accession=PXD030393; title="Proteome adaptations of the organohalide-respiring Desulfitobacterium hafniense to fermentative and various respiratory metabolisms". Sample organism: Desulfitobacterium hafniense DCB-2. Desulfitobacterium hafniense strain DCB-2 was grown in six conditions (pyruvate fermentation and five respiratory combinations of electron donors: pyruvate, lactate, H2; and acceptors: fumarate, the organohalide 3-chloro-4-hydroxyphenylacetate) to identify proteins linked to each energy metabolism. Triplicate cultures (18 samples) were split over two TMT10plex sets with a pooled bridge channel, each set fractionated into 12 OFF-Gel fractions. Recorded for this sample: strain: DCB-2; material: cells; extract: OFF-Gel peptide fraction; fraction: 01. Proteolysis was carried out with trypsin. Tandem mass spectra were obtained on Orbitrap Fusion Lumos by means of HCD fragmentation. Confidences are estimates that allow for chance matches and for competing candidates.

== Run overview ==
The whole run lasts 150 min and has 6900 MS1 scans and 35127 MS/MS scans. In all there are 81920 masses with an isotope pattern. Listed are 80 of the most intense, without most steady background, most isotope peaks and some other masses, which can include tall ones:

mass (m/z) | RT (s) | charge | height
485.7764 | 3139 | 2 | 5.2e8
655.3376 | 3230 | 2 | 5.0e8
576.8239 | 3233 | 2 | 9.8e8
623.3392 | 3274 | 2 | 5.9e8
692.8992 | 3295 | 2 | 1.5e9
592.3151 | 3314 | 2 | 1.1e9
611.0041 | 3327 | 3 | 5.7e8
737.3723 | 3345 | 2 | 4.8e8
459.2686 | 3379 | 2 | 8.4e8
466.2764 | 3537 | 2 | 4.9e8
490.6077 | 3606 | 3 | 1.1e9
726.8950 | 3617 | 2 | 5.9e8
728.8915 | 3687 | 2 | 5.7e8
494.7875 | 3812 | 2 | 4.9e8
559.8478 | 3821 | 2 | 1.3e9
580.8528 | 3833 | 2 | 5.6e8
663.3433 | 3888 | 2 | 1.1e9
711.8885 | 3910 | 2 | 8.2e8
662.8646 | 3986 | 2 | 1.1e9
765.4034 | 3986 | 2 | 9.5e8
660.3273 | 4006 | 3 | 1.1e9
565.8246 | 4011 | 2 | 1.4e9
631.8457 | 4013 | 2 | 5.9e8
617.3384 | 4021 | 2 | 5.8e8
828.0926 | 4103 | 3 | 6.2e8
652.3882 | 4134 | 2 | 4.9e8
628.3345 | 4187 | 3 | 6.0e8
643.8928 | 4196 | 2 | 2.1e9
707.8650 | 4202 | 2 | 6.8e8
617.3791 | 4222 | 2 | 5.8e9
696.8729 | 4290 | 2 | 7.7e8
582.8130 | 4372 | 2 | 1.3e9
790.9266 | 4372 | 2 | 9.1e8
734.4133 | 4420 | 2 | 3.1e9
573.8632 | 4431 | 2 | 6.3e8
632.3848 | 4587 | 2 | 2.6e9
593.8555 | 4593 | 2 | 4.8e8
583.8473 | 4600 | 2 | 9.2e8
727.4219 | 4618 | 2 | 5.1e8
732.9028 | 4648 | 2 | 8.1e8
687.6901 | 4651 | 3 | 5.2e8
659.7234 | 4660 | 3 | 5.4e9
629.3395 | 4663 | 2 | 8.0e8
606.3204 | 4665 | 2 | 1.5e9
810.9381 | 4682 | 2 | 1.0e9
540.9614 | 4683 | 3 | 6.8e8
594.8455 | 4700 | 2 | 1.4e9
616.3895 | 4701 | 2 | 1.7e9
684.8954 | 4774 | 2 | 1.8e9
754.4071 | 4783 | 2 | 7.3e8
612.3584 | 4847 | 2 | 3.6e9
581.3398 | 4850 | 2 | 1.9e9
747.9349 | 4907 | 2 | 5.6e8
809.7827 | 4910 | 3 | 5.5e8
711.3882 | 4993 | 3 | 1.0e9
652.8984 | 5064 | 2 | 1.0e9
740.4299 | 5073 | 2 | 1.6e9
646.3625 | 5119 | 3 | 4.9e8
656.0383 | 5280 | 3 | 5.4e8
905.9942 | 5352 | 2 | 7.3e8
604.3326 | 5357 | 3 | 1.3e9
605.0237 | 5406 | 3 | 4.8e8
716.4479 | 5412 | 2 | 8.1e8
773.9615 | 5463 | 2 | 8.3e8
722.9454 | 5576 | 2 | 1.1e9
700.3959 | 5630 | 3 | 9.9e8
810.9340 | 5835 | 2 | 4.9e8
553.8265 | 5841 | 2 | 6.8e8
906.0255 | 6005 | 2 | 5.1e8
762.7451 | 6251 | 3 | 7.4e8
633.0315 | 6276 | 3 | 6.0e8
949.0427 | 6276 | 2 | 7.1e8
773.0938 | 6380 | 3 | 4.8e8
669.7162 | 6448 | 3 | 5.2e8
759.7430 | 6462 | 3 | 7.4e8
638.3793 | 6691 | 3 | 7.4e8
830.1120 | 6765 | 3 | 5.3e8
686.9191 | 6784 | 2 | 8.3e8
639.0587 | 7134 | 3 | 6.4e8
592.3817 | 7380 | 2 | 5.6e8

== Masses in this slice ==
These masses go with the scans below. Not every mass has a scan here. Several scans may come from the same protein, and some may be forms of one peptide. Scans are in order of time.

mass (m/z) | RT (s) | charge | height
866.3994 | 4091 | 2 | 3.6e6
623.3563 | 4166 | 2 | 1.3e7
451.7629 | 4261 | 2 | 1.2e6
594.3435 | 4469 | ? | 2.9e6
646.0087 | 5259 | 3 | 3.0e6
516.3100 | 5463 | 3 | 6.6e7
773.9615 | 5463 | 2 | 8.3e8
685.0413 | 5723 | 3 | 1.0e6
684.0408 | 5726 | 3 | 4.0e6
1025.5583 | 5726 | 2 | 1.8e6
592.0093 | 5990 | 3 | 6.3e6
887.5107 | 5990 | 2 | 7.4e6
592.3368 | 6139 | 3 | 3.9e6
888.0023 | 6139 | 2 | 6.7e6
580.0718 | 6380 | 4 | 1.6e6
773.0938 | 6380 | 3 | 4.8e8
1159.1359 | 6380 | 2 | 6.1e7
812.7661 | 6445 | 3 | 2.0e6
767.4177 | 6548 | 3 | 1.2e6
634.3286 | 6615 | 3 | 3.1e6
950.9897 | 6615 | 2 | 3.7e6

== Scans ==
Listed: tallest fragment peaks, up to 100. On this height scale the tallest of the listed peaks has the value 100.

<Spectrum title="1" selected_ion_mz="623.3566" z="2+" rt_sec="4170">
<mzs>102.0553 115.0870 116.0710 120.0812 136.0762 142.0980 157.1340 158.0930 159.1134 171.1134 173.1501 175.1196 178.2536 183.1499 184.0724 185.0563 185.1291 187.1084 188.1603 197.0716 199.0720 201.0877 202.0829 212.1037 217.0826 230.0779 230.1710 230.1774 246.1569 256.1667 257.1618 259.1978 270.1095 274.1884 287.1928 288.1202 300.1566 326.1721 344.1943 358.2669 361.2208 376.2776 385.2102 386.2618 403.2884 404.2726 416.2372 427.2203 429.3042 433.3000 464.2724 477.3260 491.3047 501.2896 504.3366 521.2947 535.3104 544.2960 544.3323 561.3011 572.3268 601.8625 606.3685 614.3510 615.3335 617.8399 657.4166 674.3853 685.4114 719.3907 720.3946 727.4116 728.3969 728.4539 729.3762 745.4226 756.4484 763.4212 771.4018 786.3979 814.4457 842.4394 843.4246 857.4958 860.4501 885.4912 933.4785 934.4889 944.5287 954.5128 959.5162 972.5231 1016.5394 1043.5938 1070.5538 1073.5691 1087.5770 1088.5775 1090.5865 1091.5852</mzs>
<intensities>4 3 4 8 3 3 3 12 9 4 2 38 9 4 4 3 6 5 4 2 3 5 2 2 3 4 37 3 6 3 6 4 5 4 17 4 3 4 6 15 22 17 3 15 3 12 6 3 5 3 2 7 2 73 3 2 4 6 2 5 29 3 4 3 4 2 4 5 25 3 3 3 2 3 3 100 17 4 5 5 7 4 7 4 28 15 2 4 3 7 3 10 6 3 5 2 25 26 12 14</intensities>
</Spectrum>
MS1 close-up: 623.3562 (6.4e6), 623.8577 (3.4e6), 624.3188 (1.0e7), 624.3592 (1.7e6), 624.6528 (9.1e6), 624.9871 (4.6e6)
Ion assignments:
175.1196 → y1
274.1884 → y2
361.2208 → y3
561.3011 → y5
674.3853 → y6
745.4226 → y7
860.4501 → y8
959.5162 → y9
287.1928 → b1
386.2618 → b2
501.2896 → b3
572.3268 → b4
685.4114 → b5
756.4484 → b6
885.4912 → b7
972.5231 → b8
158.0930 → y1-NH3
257.1618 → y2-NH3
344.1943 → y3-NH3
727.4116 → y7-H2O
728.3969 → y7-NH3
842.4394 → y8-H2O
843.4246 → y8-NH3
954.5128 → b8-H2O
259.1978 → a1
358.2669 → a2
544.3323 → a4
657.4166 → a5
728.4539 → a6
857.4958 → a7
944.5287 → a8
614.3510 → parent-H2O^2
157.1340 → internal-AL-CO
159.1134 → internal-SV-CO
185.1291 → internal-AL
187.1084 → internal-SV
199.0720 → internal-ES-H2O
201.0877 → internal-AE
217.0826 → internal-ES
256.1667 → internal-ALA
270.1095 → internal-AES-H2O
288.1202 → internal-AES
300.1566 → internal-N[Deamidated]AL
385.2102 → internal-ALAE
102.0553 → immonium E
230.1710 → tag ion
Potential peptides:
* [TMT6plex]-GVN[Deamidated]ALAESVR	99%
Protein: Chaperonin GroEL (groEL, B8FNT7)

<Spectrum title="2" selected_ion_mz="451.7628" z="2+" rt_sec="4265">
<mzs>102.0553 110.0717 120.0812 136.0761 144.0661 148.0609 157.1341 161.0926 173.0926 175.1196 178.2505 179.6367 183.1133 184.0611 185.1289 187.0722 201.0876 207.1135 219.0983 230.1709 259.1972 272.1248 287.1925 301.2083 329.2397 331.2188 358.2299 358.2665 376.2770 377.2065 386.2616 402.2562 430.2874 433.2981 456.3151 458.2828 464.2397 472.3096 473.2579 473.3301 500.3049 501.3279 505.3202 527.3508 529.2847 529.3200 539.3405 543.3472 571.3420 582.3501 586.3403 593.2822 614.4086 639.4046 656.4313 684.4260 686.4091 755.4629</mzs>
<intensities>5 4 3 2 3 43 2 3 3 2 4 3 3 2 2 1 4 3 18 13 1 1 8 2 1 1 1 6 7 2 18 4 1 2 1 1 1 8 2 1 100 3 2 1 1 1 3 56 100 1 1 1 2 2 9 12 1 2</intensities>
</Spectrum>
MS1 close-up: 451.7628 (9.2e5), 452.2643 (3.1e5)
Ion assignments:
148.0609 → y1
219.0983 → y2
287.1925 → b1
386.2616 → b2
500.3049 → b3
571.3420 → b4
684.4260 → b5
755.4629 → b6
201.0876 → y2-H2O
259.1972 → a1
358.2665 → a2
472.3096 → a3
543.3472 → a4
656.4313 → a5
157.1341 → internal-AL-CO
185.1289 → internal-AL
102.0553 → immonium E
230.1709 → tag ion
Potential peptides:
* [TMT6plex]-GVNALAE	98%
Protein: Chaperonin GroEL (groEL, B8FNT7)

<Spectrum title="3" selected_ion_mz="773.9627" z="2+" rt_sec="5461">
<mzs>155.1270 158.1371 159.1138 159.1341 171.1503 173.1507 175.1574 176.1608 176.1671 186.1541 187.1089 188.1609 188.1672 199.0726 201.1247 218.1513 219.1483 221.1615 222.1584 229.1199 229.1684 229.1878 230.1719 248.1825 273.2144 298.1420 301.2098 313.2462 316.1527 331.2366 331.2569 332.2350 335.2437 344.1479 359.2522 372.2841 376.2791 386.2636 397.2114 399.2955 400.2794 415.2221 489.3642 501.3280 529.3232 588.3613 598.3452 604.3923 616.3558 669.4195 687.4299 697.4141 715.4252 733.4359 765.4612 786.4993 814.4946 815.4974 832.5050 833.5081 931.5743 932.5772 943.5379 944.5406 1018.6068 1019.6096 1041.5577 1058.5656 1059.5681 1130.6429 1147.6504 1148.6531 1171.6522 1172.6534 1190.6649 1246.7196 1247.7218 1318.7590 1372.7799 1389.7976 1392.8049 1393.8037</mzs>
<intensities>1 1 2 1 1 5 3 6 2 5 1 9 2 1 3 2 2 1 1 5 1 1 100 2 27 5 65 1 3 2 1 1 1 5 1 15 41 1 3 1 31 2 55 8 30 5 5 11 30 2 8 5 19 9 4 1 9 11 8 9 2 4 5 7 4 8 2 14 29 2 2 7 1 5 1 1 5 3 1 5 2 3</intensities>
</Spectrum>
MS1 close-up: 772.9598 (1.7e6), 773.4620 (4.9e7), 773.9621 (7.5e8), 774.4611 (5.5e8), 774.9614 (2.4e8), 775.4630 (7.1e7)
Ion assignments:
376.2791 → y1
489.3642 → y2
604.3923 → y3
733.4359 → y4
832.5050 → y5
931.5743 → y6
1018.6068 → y7
1147.6504 → y8
1246.7196 → y9
301.2098 → b1
400.2794 → b2
529.3232 → b3
616.3558 → b4
715.4252 → b5
814.4946 → b6
943.5379 → b7
1058.5656 → b8
1171.6522 → b9
359.2522 → y1-NH3
598.3452 → b4-H2O
697.4141 → b5-H2O
273.2144 → a1
372.2841 → a2
501.3280 → a3
588.3613 → a4
687.4299 → a5
786.4993 → a6
159.1138 → internal-SV-CO
187.1089 → internal-SV
201.1247 → internal-VE-CO
229.1199 → internal-VE
298.1420 → internal-VES-H2O
316.1527 → internal-VES
344.1479 → internal-VED
415.2221 → internal-VESV
230.1719 → tag ion
Potential peptides:
* [TMT6plex]-AVESVVEDIK[TMT6plex]	99%
Protein: Chaperonin GroEL (groEL, B8FNT7)

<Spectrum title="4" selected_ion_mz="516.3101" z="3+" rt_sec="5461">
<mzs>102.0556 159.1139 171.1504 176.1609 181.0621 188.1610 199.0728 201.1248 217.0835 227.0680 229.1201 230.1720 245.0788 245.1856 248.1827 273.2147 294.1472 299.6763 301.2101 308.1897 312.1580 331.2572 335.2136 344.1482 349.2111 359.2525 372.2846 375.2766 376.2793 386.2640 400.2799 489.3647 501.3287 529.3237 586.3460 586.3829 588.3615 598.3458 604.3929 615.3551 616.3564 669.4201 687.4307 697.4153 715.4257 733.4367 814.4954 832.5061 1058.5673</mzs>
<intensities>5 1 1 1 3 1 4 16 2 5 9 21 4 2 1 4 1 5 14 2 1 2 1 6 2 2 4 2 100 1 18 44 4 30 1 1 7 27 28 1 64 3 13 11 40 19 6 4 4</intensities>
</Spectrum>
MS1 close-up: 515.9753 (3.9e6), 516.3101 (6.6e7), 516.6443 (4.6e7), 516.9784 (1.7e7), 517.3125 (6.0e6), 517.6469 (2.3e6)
Same neutral mass as scan 3, at another charge and at about the same time. Shared peaks include that scan's b5, b6, b8, y1, y2, y3, y4 and y5.
Ion assignments:
376.2793 → y1
489.3647 → y2
245.1856 → y2^2
604.3929 → y3
733.4367 → y4
832.5061 → y5
301.2101 → b1
400.2799 → b2
529.3237 → b3
616.3564 → b4
715.4257 → b5
814.4954 → b6
1058.5673 → b8
359.2525 → y1-NH3
586.3829 → y3-H2O
615.3551 → y9-NH3^2
598.3458 → b4-H2O
697.4153 → b5-H2O
273.2147 → a1
372.2846 → a2
501.3287 → a3
588.3615 → a4
687.4307 → a5
199.0728 → internal-ES-H2O
201.1248 → internal-VE-CO
217.0835 → internal-ES
227.0680 → internal-ED-H2O
229.1201 → internal-VE
245.0788 → internal-ED
344.1482 → internal-VED
102.0556 → immonium E
230.1720 → tag ion
Potential peptides:
* [TMT6plex]-AVESVVEDIK[TMT6plex]	99%
Protein: Chaperonin GroEL (groEL, B8FNT7)

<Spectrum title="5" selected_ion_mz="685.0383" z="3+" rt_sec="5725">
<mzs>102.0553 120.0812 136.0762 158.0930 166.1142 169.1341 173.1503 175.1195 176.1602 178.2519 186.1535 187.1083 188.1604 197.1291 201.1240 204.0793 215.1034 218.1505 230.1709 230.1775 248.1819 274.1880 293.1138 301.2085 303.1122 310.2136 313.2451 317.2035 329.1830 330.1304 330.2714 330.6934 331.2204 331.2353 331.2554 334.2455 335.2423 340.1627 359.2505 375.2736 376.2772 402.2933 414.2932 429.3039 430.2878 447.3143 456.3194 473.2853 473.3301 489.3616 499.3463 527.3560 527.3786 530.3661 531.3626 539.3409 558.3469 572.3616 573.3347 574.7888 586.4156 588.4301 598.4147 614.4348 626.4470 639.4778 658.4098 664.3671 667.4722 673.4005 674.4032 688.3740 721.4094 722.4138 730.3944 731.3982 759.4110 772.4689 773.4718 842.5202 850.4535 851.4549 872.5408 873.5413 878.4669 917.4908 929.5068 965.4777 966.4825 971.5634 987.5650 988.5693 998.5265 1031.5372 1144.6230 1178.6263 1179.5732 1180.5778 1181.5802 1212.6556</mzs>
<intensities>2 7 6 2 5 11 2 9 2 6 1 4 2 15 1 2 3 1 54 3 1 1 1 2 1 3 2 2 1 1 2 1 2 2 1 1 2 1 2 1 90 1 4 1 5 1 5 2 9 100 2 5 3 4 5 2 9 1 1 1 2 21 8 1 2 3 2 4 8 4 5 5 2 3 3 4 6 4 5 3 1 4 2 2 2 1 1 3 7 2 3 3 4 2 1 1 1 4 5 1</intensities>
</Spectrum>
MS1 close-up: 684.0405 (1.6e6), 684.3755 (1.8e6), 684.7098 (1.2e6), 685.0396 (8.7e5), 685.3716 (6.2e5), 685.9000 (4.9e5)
Ion assignments:
175.1195 → y1
274.1880 → y2
473.2853 → y4
673.4005 → y6
772.4689 → y7
317.2035 → b1
430.2878 → b2
558.3469 → b3
721.4094 → b4
850.4535 → b5
965.4777 → b6
1179.5732 → b8
158.0930 → y1-NH3
402.2933 → a2
102.0553 → immonium E
136.0762 → immonium Y
230.1709 → tag ion
674.4032 → y6 iso1
722.4138 → b4 iso1
773.4718 → y7 iso1
851.4549 → b5 iso1
966.4825 → b6 iso1
1180.5778 → b8 iso1
1181.5802 → b8 iso2
Potential peptides:
* [TMT6plex]-SLQYEDVDVVSIQAVR selected as M+3	90%
Protein: Precorrin-6y C5,15-methyltransferase (Decarboxylating), CbiE subunit (Dhaf_1296, B8G234)

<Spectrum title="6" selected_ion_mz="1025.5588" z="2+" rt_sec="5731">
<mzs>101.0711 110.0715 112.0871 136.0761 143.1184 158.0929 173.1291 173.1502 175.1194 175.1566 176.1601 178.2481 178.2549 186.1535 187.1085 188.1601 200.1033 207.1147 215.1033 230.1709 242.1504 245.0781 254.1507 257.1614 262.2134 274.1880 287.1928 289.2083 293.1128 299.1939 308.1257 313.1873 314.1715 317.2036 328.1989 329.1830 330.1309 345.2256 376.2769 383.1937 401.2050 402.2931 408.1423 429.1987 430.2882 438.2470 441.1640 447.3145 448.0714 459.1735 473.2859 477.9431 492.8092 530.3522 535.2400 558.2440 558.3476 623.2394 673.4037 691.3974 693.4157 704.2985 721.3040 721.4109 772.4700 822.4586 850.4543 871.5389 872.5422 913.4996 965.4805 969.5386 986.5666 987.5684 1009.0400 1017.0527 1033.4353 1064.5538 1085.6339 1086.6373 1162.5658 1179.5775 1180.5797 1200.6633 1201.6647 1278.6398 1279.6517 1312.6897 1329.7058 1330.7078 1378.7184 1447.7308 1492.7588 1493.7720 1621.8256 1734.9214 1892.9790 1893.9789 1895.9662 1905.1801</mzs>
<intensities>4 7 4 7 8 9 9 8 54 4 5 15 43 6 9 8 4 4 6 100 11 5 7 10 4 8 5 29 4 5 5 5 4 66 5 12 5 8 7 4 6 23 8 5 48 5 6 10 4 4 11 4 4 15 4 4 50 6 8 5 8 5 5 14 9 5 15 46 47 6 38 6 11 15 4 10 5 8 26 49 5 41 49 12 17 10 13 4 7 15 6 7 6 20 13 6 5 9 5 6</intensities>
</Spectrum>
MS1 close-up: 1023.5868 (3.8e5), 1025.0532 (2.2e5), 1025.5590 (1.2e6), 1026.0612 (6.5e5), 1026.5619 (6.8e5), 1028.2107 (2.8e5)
Ion assignments:
175.1194 → y1
274.1880 → y2
345.2256 → y3
473.2859 → y4
673.4037 → y6
772.4700 → y7
871.5389 → y8
986.5666 → y9
1085.6339 → y10
1200.6633 → y11
1329.7058 → y12
1492.7588 → y13
317.2036 → b1
430.2882 → b2
558.3476 → b3
721.4109 → b4
850.4543 → b5
965.4805 → b6
1064.5538 → b7
1179.5775 → b8
1278.6398 → b9
158.0929 → y1-NH3
257.1614 → y2-NH3
328.1989 → y3-NH3
969.5386 → y9-NH3
1312.6897 → y12-NH3
1447.7308 → b11-NH3
289.2083 → a1
402.2931 → a2
530.3522 → a3
693.4157 → a4
822.4586 → a5
1017.0527 → parent-NH3^2
187.1085 → internal-VS
200.1033 → internal-QA
215.1033 → internal-DV
242.1504 → internal-LQ
245.0781 → internal-ED
293.1128 → internal-YE
313.1873 → internal-IQA
314.1715 → internal-VDV
329.1830 → internal-SIQ
330.1309 → internal-DVD
401.2050 → internal-DVVS
408.1423 → internal-YED
429.1987 → internal-DVDV
459.1735 → internal-EDVD
101.0711 → immonium Q
112.0871 → immonium R-NH3
136.0761 → immonium Y
230.1709 → tag ion
872.5422 → y8 iso1
1180.5797 → b8 iso1
1201.6647 → y11 iso1
1279.6517 → b9 iso1
Potential peptides:
* [TMT6plex]-SLQYEDVDVVSIQAVR	99%
Protein: Precorrin-6y C5,15-methyltransferase (Decarboxylating), CbiE subunit (Dhaf_1296, B8G234)

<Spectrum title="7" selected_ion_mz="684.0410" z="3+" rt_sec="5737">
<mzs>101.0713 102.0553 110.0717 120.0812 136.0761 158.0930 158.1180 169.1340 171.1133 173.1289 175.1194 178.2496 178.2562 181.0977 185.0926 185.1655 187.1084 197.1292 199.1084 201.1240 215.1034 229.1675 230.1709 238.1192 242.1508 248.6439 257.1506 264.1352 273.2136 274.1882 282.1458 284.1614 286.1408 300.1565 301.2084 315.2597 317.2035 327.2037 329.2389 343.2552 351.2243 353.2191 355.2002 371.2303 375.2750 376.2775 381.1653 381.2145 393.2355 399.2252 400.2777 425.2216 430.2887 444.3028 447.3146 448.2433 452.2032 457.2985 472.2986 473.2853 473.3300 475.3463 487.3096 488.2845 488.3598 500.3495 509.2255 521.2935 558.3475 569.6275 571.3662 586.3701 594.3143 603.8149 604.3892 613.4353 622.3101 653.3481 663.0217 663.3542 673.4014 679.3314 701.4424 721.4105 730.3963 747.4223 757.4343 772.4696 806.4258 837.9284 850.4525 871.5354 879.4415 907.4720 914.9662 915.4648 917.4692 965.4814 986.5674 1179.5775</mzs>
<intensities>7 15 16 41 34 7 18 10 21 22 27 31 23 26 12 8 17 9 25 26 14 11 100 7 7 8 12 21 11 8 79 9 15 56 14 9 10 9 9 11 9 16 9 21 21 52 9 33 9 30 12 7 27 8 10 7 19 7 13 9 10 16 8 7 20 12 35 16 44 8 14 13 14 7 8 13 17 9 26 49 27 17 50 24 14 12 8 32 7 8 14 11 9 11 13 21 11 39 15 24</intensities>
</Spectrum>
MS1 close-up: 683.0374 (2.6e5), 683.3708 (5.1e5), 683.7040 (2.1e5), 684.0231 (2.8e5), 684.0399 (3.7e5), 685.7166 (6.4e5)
Same neutral mass as scan 6, in a different charge state and at about the same time. The peaks in common include that scan's b8, y1, y2, y4, y6, y7, y8 and y9.
Ion assignments:
175.1194 → y1
274.1882 → y2
473.2853 → y4
586.3701 → y5
673.4014 → y6
772.4696 → y7
871.5354 → y8
986.5674 → y9
317.2035 → b1
430.2887 → b2
558.3475 → b3
721.4105 → b4
850.4525 → b5
965.4814 → b6
1179.5775 → b8
158.0930 → y1-NH3
101.0713 → immonium Q
102.0553 → immonium E
136.0761 → immonium Y
230.1709 → tag ion
Potential peptides:
* [TMT6plex]-SLQYEDVDVVSIQAVR	99%
Protein: Precorrin-6y C5,15-methyltransferase (Decarboxylating), CbiE subunit (Dhaf_1296, B8G234)

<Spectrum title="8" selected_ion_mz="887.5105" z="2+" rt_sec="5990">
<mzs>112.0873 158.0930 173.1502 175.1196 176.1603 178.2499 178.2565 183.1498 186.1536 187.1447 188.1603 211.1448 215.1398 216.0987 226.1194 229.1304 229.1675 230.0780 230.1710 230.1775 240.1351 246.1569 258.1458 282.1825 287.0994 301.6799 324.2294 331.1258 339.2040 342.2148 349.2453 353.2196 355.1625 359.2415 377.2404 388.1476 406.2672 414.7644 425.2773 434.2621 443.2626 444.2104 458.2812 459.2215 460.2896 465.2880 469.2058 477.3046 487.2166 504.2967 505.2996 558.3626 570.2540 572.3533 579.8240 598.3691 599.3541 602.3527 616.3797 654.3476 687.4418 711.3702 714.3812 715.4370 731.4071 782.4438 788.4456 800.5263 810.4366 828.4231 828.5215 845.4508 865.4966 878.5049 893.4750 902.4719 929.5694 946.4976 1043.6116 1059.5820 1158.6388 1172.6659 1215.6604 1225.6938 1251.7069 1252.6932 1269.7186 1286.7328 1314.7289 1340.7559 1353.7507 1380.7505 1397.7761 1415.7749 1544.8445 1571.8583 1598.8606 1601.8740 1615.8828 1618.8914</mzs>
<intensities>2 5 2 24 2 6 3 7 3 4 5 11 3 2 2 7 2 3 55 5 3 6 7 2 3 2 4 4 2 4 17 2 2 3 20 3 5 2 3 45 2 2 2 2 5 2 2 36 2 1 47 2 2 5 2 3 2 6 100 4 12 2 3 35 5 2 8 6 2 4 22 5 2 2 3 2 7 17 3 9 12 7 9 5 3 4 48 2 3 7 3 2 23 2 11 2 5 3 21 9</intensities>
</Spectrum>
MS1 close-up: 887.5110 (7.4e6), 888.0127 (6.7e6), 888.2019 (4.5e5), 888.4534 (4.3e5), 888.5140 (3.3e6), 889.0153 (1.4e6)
Ion assignments:
175.1196 → y1
246.1569 → y2
359.2415 → y3
460.2896 → y4
616.3797 → y6
731.4071 → y7
845.4508 → y8
946.4976 → y9
1059.5820 → y10
1172.6659 → y11
1269.7186 → y12
1340.7559 → y13
1397.7761 → y14
377.2404 → b1
434.2621 → b2
505.2996 → b3
602.3527 → b4
715.4370 → b5
828.5215 → b6
929.5694 → b7
1043.6116 → b8
1158.6388 → b9
1215.6604 → b10
1314.7289 → b11
1415.7749 → b12
158.0930 → y1-NH3
229.1304 → y2-NH3
342.2148 → y3-NH3
443.2626 → y4-NH3
598.3691 → y6-H2O
599.3541 → y6-NH3
714.3812 → y7-NH3
828.4231 → y8-NH3
1251.7069 → y12-H2O
1252.6932 → y12-NH3
1380.7505 → y14-NH3
349.2453 → a1
406.2672 → a2
477.3046 → a3
687.4418 → a5
800.5263 → a6
1286.7328 → a11
878.5049 → parent-H2O^2
183.1498 → internal-PL-CO
187.1447 → internal-IT-CO
211.1448 → internal-PL
215.1398 → internal-IT
216.0987 → internal-TN
226.1194 → internal-GAP
230.0780 → internal-ND
240.1351 → internal-GVT-H2O
258.1458 → internal-GVT
282.1825 → internal-APL
287.0994 → internal-NDG
324.2294 → internal-PLI
331.1258 → internal-TND
339.2040 → internal-GAPL
388.1476 → internal-TNDG
425.2773 → internal-PLIT
444.2104 → internal-ITND
654.3476 → internal-PLITND
112.0873 → immonium R-NH3
230.1710 → tag ion
Potential peptides:
* [TMT6plex]-FGAPLITNDGVTIAR	99%
Protein: Chaperonin GroEL (groEL, B8FNT7)

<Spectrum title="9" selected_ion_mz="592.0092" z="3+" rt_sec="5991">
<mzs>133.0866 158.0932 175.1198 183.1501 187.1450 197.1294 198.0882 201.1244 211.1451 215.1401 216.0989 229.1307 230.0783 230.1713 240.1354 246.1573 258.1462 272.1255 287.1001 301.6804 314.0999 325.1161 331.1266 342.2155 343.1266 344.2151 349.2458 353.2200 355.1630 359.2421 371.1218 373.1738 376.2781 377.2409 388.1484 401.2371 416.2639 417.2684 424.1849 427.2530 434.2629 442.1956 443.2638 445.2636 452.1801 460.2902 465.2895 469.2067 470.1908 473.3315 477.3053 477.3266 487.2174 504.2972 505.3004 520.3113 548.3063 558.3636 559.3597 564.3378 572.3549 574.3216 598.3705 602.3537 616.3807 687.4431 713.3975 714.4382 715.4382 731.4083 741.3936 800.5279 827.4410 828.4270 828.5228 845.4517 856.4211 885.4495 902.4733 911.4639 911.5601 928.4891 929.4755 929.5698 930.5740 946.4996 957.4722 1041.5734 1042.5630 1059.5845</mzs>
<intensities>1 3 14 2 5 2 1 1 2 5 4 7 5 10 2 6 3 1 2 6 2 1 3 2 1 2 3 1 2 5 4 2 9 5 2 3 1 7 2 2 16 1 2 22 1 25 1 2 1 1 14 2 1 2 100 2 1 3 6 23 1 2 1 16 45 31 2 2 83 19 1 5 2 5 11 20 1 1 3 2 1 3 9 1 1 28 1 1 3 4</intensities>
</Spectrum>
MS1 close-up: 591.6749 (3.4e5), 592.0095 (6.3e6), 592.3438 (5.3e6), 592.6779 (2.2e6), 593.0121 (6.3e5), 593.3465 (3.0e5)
The same neutral mass as scan 8, at another charge and at about the same time. The peaks in common include that scan's y2, y3, y4, y6, y7, y8, y9 and y10.
Ion assignments:
175.1198 → y1
246.1573 → y2
359.2421 → y3
460.2902 → y4
559.3597 → y5
616.3807 → y6
731.4083 → y7
845.4517 → y8
946.4996 → y9
1059.5845 → y10
377.2409 → b1
434.2629 → b2
505.3004 → b3
602.3537 → b4
715.4382 → b5
828.5228 → b6
929.5698 → b7
158.0932 → y1-NH3
229.1307 → y2-NH3
342.2155 → y3-NH3
443.2638 → y4-NH3
598.3705 → y6-H2O
713.3975 → y7-H2O
827.4410 → y8-H2O
828.4270 → y8-NH3
928.4891 → y9-H2O
929.4755 → y9-NH3
1041.5734 → y10-H2O
1042.5630 → y10-NH3
911.5601 → b7-H2O
349.2458 → a1
477.3053 → a3
687.4431 → a5
800.5279 → a6
183.1501 → internal-PL-CO
187.1450 → internal-IT-CO
197.1294 → internal-IT-H2O
198.0882 → internal-TN-H2O
201.1244 → internal-VT
211.1451 → internal-PL
215.1401 → internal-IT
216.0989 → internal-TN
230.0783 → internal-ND
240.1354 → internal-GVT-H2O
258.1462 → internal-GVT
272.1255 → internal-DGV
287.1001 → internal-NDG
331.1266 → internal-TND
373.1738 → internal-DGVT
388.1484 → internal-TNDG
230.1713 → tag ion
930.5740 → b7 iso1
Potential peptides:
* [TMT6plex]-FGAPLITNDGVTIAR	99%
Protein: Chaperonin GroEL (groEL, B8FNT7)

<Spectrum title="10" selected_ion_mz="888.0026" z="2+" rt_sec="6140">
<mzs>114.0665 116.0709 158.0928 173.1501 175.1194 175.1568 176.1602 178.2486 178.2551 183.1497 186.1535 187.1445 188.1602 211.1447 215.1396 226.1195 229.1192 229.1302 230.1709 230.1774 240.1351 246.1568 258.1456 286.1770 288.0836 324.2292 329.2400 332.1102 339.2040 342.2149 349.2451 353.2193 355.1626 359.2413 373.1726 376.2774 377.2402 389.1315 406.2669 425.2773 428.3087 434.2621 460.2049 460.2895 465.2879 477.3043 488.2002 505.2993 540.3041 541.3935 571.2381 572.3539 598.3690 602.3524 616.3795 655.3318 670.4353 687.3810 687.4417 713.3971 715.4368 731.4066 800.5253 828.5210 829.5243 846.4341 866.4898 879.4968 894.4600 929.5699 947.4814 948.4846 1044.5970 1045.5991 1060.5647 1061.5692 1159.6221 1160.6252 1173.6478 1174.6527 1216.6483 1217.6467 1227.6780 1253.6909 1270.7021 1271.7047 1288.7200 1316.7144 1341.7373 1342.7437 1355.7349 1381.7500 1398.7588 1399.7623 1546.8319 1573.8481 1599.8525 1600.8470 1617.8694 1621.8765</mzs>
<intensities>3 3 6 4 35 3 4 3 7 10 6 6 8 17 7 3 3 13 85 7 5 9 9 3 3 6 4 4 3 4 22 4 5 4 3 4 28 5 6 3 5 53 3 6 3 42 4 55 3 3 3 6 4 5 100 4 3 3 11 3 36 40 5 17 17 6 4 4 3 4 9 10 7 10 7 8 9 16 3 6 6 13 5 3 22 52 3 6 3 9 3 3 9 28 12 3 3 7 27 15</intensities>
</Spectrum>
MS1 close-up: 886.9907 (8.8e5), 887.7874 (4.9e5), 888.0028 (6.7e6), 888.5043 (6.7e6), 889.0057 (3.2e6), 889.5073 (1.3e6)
Relative to scan 8, this peptide measures about 0.98 Da heavier. The peaks in common include scan 8's b6, b7, y1, y2, y3, y4, y6 and y7. Moved by the same mass: that scan's b8 to 1044.5970, b9 to 1159.6221, b10 to 1216.6483, y8 to 846.4341, y9 to 947.4814.
Ion assignments:
175.1194 → y1
246.1568 → y2
359.2413 → y3
460.2895 → y4
616.3795 → y6
731.4066 → y7
846.4341 → y8
947.4814 → y9
1060.5647 → y10
1173.6478 → y11
1270.7021 → y12
1341.7373 → y13
1398.7588 → y14
377.2402 → b1
434.2621 → b2
505.2993 → b3
602.3524 → b4
715.4368 → b5
828.5210 → b6
929.5699 → b7
1044.5970 → b8
1159.6221 → b9
1216.6483 → b10
158.0928 → y1-NH3
229.1302 → y2-NH3
342.2149 → y3-NH3
598.3690 → y6-H2O
713.3971 → y7-H2O
349.2451 → a1
406.2669 → a2
477.3043 → a3
687.4417 → a5
800.5253 → a6
183.1497 → internal-PL-CO
187.1445 → internal-IT-CO
211.1447 → internal-PL
215.1396 → internal-IT
226.1195 → internal-GAP
240.1351 → internal-GVT-H2O
258.1456 → internal-GVT
286.1770 → internal-TIA
288.0836 → internal-N[Deamidated]DG
324.2292 → internal-PLI
332.1102 → internal-TN[Deamidated]D
339.2040 → internal-GAPL
373.1726 → internal-DGVT
389.1315 → internal-TN[Deamidated]DG
425.2773 → internal-PLIT
540.3041 → internal-PLITN[Deamidated]
655.3318 → internal-PLITN[Deamidated]D
230.1709 → tag ion
829.5243 → b6 iso1
948.4846 → y9 iso1
1061.5692 → y10 iso1
Potential peptides:
* [TMT6plex]-FGAPLITN[Deamidated]DGVTIAR	99%
Protein: Chaperonin GroEL (groEL, B8FNT7)

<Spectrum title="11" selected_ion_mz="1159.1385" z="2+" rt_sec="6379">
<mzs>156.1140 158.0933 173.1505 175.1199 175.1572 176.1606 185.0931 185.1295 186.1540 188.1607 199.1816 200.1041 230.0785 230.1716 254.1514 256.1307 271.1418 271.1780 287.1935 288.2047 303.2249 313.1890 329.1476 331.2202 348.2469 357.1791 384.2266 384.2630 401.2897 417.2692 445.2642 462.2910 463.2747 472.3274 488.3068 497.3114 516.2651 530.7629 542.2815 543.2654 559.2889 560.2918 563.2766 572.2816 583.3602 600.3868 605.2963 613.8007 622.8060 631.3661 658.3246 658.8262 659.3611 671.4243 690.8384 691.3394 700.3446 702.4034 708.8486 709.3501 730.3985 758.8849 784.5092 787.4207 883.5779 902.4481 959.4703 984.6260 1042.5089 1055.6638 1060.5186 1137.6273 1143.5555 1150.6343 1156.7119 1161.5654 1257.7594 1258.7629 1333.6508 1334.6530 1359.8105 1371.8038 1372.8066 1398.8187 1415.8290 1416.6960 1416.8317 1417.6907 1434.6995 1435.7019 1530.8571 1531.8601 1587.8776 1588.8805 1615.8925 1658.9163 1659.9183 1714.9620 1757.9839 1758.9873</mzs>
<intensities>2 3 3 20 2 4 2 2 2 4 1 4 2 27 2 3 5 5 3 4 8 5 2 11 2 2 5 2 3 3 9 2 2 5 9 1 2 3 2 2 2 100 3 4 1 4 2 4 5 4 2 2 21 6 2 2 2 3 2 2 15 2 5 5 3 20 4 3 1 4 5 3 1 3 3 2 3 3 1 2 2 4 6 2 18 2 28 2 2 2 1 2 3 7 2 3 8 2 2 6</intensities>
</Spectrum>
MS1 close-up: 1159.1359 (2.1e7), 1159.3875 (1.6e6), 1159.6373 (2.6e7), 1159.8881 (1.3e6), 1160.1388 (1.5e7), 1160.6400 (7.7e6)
Ion assignments:
175.1199 → y1
288.2047 → y2
401.2897 → y3
472.3274 → y4
600.3868 → y5
671.4243 → y6
784.5092 → y7
883.5779 → y8
984.6260 → y9
1055.6638 → y10
1156.7119 → y11
1257.7594 → y12
1415.8290 → y14
1530.8571 → y15
1587.8776 → y16
1658.9163 → y17
1757.9839 → y18
331.2202 → b1
445.2642 → b2
560.2918 → b3
659.3611 → b4
730.3985 → b5
787.4207 → b6
902.4481 → b7
959.4703 → b8
1060.5186 → b9
1161.5654 → b10
1333.6508 → b12
1434.6995 → b13
158.0933 → y1-NH3
271.1780 → y2-NH3
384.2630 → y3-NH3
583.3602 → y5-NH3
542.2815 → b3-H2O
543.2654 → b3-NH3
1042.5089 → b9-H2O
1143.5555 → b10-H2O
1416.6960 → b13-H2O
303.2249 → a1
417.2692 → a2
631.3661 → a4
702.4034 → a5
1150.6343 → parent-NH3^2
185.1295 → internal-LA
200.1041 → internal-AQ
230.0785 → internal-ND
271.1418 → internal-AQA
313.1890 → internal-LAQ
329.1476 → internal-NDV
384.2266 → internal-LAQA
230.1716 → tag ion
1258.7629 → y12 iso1
1334.6530 → b12 iso1
1416.8317 → y14 iso1
1417.6907 → b13-H2O iso1
1435.7019 → b13 iso1
1531.8601 → y15 iso1
Potential peptides:
* [TMT6plex]-TNDVAGDGTTTATVLAQAIIR	99%
Protein: Chaperonin GroEL (groEL, B8FNT7)

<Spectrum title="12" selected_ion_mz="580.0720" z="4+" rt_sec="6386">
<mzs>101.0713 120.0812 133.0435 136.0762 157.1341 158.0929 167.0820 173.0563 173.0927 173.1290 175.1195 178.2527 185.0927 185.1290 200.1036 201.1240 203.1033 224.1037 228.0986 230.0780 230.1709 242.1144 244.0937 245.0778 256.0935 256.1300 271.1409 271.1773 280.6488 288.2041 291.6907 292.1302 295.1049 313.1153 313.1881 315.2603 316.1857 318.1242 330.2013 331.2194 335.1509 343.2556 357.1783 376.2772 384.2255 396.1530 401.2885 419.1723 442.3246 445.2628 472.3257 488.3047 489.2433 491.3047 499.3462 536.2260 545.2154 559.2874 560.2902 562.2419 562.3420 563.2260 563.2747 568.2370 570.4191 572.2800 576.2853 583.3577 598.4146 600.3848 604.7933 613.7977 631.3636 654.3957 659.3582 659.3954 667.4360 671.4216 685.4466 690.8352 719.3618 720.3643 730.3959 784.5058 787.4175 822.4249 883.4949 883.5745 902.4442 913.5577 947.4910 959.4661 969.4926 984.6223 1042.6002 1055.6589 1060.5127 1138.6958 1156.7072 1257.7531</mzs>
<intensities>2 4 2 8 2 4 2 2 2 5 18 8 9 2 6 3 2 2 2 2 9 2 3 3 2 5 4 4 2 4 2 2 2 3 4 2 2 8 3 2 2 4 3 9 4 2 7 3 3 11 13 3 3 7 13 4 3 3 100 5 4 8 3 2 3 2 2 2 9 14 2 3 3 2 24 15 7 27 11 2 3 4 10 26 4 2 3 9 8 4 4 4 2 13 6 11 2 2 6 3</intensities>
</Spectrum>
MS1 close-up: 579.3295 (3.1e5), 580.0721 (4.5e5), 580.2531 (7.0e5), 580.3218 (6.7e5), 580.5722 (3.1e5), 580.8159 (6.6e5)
The same neutral mass as scan 11, in a different charge state and at about the same time. Recurring here: scan 11's y5, y6, y7, y8, y9, y10, y11 and y12.
Ion assignments:
175.1195 → y1
288.2041 → y2
401.2885 → y3
472.3257 → y4
600.3848 → y5
671.4216 → y6
784.5058 → y7
883.5745 → y8
984.6223 → y9
1055.6589 → y10
1156.7072 → y11
1257.7531 → y12
331.2194 → b1
445.2628 → b2
560.2902 → b3
659.3582 → b4
730.3959 → b5
787.4175 → b6
902.4442 → b7
959.4661 → b8
1060.5127 → b9
158.0929 → y1-NH3
271.1773 → y2-NH3
583.3577 → y5-NH3
654.3957 → y6-NH3
1138.6958 → y11-H2O
631.3636 → a4
157.1341 → internal-LA-CO
173.0563 → internal-GD
173.0927 → internal-TA
173.1290 → internal-TV-CO
185.0927 → internal-TT-H2O
185.1290 → internal-LA
200.1036 → internal-AQ
201.1240 → internal-TV
203.1033 → internal-TT
230.0780 → internal-ND
244.0937 → internal-AGD
271.1409 → internal-AQA
313.1881 → internal-LAQ
384.2255 → internal-LAQA
101.0713 → immonium Q
230.1709 → tag ion
Potential peptides:
* [TMT6plex]-TNDVAGDGTTTATVLAQAIIR	99%
Protein: Chaperonin GroEL (groEL, B8FNT7)

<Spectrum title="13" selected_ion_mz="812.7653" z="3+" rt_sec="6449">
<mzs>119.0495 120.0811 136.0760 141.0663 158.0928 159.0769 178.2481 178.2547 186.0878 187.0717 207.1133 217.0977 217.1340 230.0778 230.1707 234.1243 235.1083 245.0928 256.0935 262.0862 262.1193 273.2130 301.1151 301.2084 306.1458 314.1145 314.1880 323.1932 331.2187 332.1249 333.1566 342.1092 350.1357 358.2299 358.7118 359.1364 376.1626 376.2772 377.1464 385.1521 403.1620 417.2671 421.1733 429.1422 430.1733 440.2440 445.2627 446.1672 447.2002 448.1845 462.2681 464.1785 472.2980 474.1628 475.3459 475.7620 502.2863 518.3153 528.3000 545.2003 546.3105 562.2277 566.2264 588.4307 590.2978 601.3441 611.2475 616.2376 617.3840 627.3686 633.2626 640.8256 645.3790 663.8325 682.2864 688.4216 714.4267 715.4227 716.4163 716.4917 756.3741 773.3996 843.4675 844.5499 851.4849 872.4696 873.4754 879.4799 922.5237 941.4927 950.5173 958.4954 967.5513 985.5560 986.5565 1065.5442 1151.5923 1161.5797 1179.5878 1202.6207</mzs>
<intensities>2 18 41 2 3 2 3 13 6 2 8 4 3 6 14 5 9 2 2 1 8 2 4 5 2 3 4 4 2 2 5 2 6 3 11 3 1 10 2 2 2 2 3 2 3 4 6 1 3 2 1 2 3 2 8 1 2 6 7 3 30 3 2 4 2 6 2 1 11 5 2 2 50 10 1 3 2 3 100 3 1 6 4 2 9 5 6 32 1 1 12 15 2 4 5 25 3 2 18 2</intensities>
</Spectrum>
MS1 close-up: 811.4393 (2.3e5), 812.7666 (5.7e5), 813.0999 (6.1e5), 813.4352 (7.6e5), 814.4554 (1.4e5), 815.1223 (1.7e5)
Ion assignments:
376.2772 → y1
475.3459 → y2
588.4307 → y3
716.4917 → y4
844.5499 → y6
472.2980 → b2
601.3441 → b3
714.4267 → b4
843.4675 → b5
958.4954 → b6
1202.6207 → b8
331.2187 → a1
120.0811 → immonium F
230.1707 → tag ion
Potential peptides:
* [TMT6plex]-EIELEDPFENM[Oxidation]GAQLVK[TMT6plex]	90%
Protein: Chaperonin GroEL (groEL, B8FNT7)

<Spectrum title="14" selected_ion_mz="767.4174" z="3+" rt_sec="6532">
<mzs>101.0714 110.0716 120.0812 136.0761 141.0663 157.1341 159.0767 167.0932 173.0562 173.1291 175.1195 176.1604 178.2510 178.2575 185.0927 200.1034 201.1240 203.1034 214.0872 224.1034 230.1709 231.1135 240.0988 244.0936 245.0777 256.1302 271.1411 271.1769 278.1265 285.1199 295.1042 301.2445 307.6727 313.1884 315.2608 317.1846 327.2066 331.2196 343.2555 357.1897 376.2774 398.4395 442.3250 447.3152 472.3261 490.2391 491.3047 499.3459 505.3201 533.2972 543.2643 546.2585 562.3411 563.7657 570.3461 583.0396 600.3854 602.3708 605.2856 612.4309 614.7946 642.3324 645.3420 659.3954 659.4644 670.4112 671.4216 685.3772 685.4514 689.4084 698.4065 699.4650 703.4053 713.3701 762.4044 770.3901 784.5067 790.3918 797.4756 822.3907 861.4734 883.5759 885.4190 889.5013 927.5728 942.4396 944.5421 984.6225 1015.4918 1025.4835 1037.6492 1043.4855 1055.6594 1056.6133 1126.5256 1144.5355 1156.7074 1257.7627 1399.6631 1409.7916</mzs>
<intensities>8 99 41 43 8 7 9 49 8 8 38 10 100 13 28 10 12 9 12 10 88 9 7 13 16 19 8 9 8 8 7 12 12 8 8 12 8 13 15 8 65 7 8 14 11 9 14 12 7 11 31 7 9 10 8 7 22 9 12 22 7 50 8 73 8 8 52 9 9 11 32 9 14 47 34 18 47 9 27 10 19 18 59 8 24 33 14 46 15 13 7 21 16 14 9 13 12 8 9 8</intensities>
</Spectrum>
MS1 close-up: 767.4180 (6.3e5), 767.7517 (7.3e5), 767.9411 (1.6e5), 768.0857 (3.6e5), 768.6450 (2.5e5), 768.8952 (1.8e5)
Compared with scan 12, this peptide measures about 17.03 Da lighter. Shared peaks include scan 12's y5, y6, y7, y8, y9, y10, y11 and y12. Moved by the same mass: that scan's b3 to 543.2643, b4 to 642.3324, b5 to 713.3701, b6 to 770.3901, b7 to 885.4190.
Ion assignments:
175.1195 → y1
472.3261 → y4
600.3854 → y5
671.4216 → y6
784.5067 → y7
883.5759 → y8
984.6225 → y9
1055.6594 → y10
1156.7074 → y11
1257.7627 → y12
331.2196 → b1
543.2643 → b3
642.3324 → b4
713.3701 → b5
770.3901 → b6
885.4190 → b7
942.4396 → b8
1043.4855 → b9
1144.5355 → b10
271.1769 → y2-NH3
1037.6492 → y10-H2O
570.3461 → y11-NH3^2
1025.4835 → b9-H2O
1126.5256 → b10-H2O
1399.6631 → b13-H2O
685.3772 → a5
1015.4918 → a9
244.0936 → internal-AGD
271.1411 → internal-AQA
313.1884 → internal-LAQ
101.0714 → immonium Q
230.1709 → tag ion
Potential peptides:
* [TMT6plex]-TN[Ammonia-loss]DVAGDGTTTATVLAQAIIR	75%
* none of these	25%
Protein: Chaperonin GroEL (groEL, B8FNT7), if the peptide is right

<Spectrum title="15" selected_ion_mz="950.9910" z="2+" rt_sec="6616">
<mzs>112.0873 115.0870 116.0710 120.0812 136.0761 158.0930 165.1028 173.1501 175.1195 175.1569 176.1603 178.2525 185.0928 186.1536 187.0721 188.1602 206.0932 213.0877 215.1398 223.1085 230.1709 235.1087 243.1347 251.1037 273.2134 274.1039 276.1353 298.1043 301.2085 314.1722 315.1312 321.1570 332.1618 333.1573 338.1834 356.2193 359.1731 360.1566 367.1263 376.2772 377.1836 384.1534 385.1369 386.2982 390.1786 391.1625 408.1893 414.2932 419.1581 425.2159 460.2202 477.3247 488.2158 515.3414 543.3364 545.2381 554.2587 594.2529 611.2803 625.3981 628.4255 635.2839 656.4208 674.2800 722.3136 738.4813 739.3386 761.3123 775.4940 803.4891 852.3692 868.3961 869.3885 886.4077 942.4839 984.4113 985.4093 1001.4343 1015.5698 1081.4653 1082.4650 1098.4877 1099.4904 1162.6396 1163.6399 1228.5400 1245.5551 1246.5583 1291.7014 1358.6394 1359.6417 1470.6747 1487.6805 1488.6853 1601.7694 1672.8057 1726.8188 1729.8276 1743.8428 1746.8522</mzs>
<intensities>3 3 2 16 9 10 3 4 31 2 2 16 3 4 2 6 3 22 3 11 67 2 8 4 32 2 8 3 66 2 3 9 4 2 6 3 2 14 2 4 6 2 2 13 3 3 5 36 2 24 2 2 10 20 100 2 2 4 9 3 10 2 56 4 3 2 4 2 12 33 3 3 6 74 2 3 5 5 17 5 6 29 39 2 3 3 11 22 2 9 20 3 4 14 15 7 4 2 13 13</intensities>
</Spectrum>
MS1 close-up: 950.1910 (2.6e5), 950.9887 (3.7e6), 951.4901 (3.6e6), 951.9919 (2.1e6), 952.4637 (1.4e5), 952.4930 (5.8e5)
Ion assignments:
175.1195 → y1
338.1834 → y2
425.2159 → y3
554.2587 → y4
611.2803 → y5
739.3386 → y6
886.4077 → y7
1001.4343 → y8
1098.4877 → y9
1245.5551 → y10
1358.6394 → y11
1487.6805 → y12
301.2085 → b1
414.2932 → b2
543.3364 → b3
656.4208 → b4
803.4891 → b5
1015.5698 → b7
1162.6396 → b8
158.0930 → y1-NH3
321.1570 → y2-NH3
408.1893 → y3-NH3
594.2529 → y5-NH3
722.3136 → y6-NH3
868.3961 → y7-H2O
869.3885 → y7-NH3
984.4113 → y8-NH3
1081.4653 → y9-NH3
1228.5400 → y10-NH3
273.2134 → a1
386.2982 → a2
515.3414 → a3
628.4255 → a4
775.4940 → a5
942.4839 → parent-NH3^2
185.0928 → internal-PD-CO
187.0721 → internal-GE
213.0877 → internal-PD
215.1398 → internal-LE-CO
223.1085 → internal-SY-CO
243.1347 → internal-LE
251.1037 → internal-SY
274.1039 → internal-GES
276.1353 → internal-FQ
315.1312 → internal-QGE
333.1573 → internal-FQG
356.2193 → internal-LEL
360.1566 → internal-FPD
391.1625 → internal-DFQ
488.2158 → internal-PDFQ
545.2381 → internal-PDFQG
674.2800 → internal-PDFQGE
112.0873 → immonium R-NH3
120.0812 → immonium F
136.0761 → immonium Y
230.1709 → tag ion
1082.4650 → y9-NH3 iso1
1099.4904 → y9 iso1
1163.6399 → b8 iso1
Potential peptides:
* [TMT6plex]-ALELFPDFQGESYR	99%
Protein: Precorrin-6y C5,15-methyltransferase (Decarboxylating), CbiE subunit (Dhaf_1296, B8G234)

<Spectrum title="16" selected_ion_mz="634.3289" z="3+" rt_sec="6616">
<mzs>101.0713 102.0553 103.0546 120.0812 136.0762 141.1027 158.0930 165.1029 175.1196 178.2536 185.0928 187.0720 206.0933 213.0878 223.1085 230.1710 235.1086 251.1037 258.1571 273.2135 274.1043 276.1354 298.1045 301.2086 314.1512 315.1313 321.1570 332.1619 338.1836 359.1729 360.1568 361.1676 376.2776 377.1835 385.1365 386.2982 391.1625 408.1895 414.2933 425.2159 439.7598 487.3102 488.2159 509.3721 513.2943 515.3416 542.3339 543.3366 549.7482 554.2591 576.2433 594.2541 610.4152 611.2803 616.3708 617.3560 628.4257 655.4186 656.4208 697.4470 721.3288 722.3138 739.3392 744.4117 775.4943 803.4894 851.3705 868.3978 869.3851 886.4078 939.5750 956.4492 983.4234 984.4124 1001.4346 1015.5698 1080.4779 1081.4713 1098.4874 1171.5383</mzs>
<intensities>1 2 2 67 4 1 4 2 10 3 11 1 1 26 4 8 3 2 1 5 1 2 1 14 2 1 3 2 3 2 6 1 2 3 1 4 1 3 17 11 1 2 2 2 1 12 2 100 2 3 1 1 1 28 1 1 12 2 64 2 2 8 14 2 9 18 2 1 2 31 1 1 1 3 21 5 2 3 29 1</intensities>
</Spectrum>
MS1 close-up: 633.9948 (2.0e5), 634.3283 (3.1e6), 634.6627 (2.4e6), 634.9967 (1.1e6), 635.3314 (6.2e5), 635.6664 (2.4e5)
Same neutral mass as scan 15, at another charge and at about the same time. Shared peaks include scan 15's y2, y3, y4, y5, y6, y7, y8 and y9.
Ion assignments:
175.1196 → y1
338.1836 → y2
425.2159 → y3
554.2591 → y4
611.2803 → y5
739.3392 → y6
886.4078 → y7
1001.4346 → y8
1098.4874 → y9
549.7482 → y9^2
301.2086 → b1
414.2933 → b2
543.3366 → b3
656.4208 → b4
803.4894 → b5
1015.5698 → b7
158.0930 → y1-NH3
321.1570 → y2-NH3
408.1895 → y3-NH3
594.2541 → y5-NH3
721.3288 → y6-H2O
722.3138 → y6-NH3
361.1676 → y6-H2O^2
868.3978 → y7-H2O
869.3851 → y7-NH3
983.4234 → y8-H2O
984.4124 → y8-NH3
1080.4779 → y9-H2O
1081.4713 → y9-NH3
273.2135 → a1
386.2982 → a2
515.3416 → a3
628.4257 → a4
775.4943 → a5
185.0928 → internal-PD-CO
187.0720 → internal-GE
213.0878 → internal-PD
223.1085 → internal-SY-CO
251.1037 → internal-SY
274.1043 → internal-GES
276.1354 → internal-FQ
315.1313 → internal-QGE
360.1568 → internal-FPD
391.1625 → internal-DFQ
488.2159 → internal-PDFQ
101.0713 → immonium Q
102.0553 → immonium E
120.0812 → immonium F
136.0762 → immonium Y
230.1710 → tag ion
Potential peptides:
* [TMT6plex]-ALELFPDFQGESYR	99%
Protein: Precorrin-6y C5,15-methyltransferase (Decarboxylating), CbiE subunit (Dhaf_1296, B8G234)

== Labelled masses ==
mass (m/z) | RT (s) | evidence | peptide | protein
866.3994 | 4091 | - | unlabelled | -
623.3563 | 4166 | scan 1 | [TMT6plex]-GVN[Deamidated]ALAESVR | groEL
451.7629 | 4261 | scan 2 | [TMT6plex]-GVNALAE | groEL
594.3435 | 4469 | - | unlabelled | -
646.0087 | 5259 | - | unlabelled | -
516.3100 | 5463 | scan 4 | [TMT6plex]-AVESVVEDIK[TMT6plex] | groEL
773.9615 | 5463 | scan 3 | [TMT6plex]-AVESVVEDIK[TMT6plex] | groEL
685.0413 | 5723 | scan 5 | [TMT6plex]-SLQYEDVDVVSIQAVR selected as M+3 | Precorrin-6y C5,15-methyltransferase (Decarboxylating), CbiE subunit (B8G234)
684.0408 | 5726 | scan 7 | [TMT6plex]-SLQYEDVDVVSIQAVR | Precorrin-6y C5,15-methyltransferase (Decarboxylating), CbiE subunit (B8G234)
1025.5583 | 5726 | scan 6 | [TMT6plex]-SLQYEDVDVVSIQAVR | Precorrin-6y C5,15-methyltransferase (Decarboxylating), CbiE subunit (B8G234)
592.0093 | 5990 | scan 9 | [TMT6plex]-FGAPLITNDGVTIAR | groEL
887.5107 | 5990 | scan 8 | [TMT6plex]-FGAPLITNDGVTIAR | groEL
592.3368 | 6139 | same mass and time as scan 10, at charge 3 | [TMT6plex]-FGAPLITN[Deamidated]DGVTIAR | groEL
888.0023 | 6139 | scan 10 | [TMT6plex]-FGAPLITN[Deamidated]DGVTIAR | groEL
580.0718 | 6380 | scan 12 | [TMT6plex]-TNDVAGDGTTTATVLAQAIIR | groEL
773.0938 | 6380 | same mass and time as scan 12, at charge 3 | [TMT6plex]-TNDVAGDGTTTATVLAQAIIR | groEL
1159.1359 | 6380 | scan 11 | [TMT6plex]-TNDVAGDGTTTATVLAQAIIR | groEL
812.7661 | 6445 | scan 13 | [TMT6plex]-EIELEDPFENM[Oxidation]GAQLVK[TMT6plex] | groEL
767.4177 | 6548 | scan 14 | [TMT6plex]-TN[Ammonia-loss]DVAGDGTTTATVLAQAIIR (uncertain) | groEL, if the peptide is right
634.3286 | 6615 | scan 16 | [TMT6plex]-ALELFPDFQGESYR | Precorrin-6y C5,15-methyltransferase (Decarboxylating), CbiE subunit (B8G234)
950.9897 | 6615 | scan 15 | [TMT6plex]-ALELFPDFQGESYR | Precorrin-6y C5,15-methyltransferase (Decarboxylating), CbiE subunit (B8G234)

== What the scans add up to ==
- Scans 1, 2, 3, 4, 8, 9, 10, 11, 12 and 13: 6 peptides of Chaperonin GroEL (groEL, B8FNT7). These scans cover residues 18-27, 43-74, 80-100 and 122-131 of its 544 residues. Scan 14 may belong here too.
- Scans 5, 6, 7, 15 and 16: 2 peptides of Precorrin-6y C5,15-methyltransferase (Decarboxylating), CbiE subunit (Dhaf_1296, B8G234). These scans cover residues 83-96 and 415-430 of its 455 residues.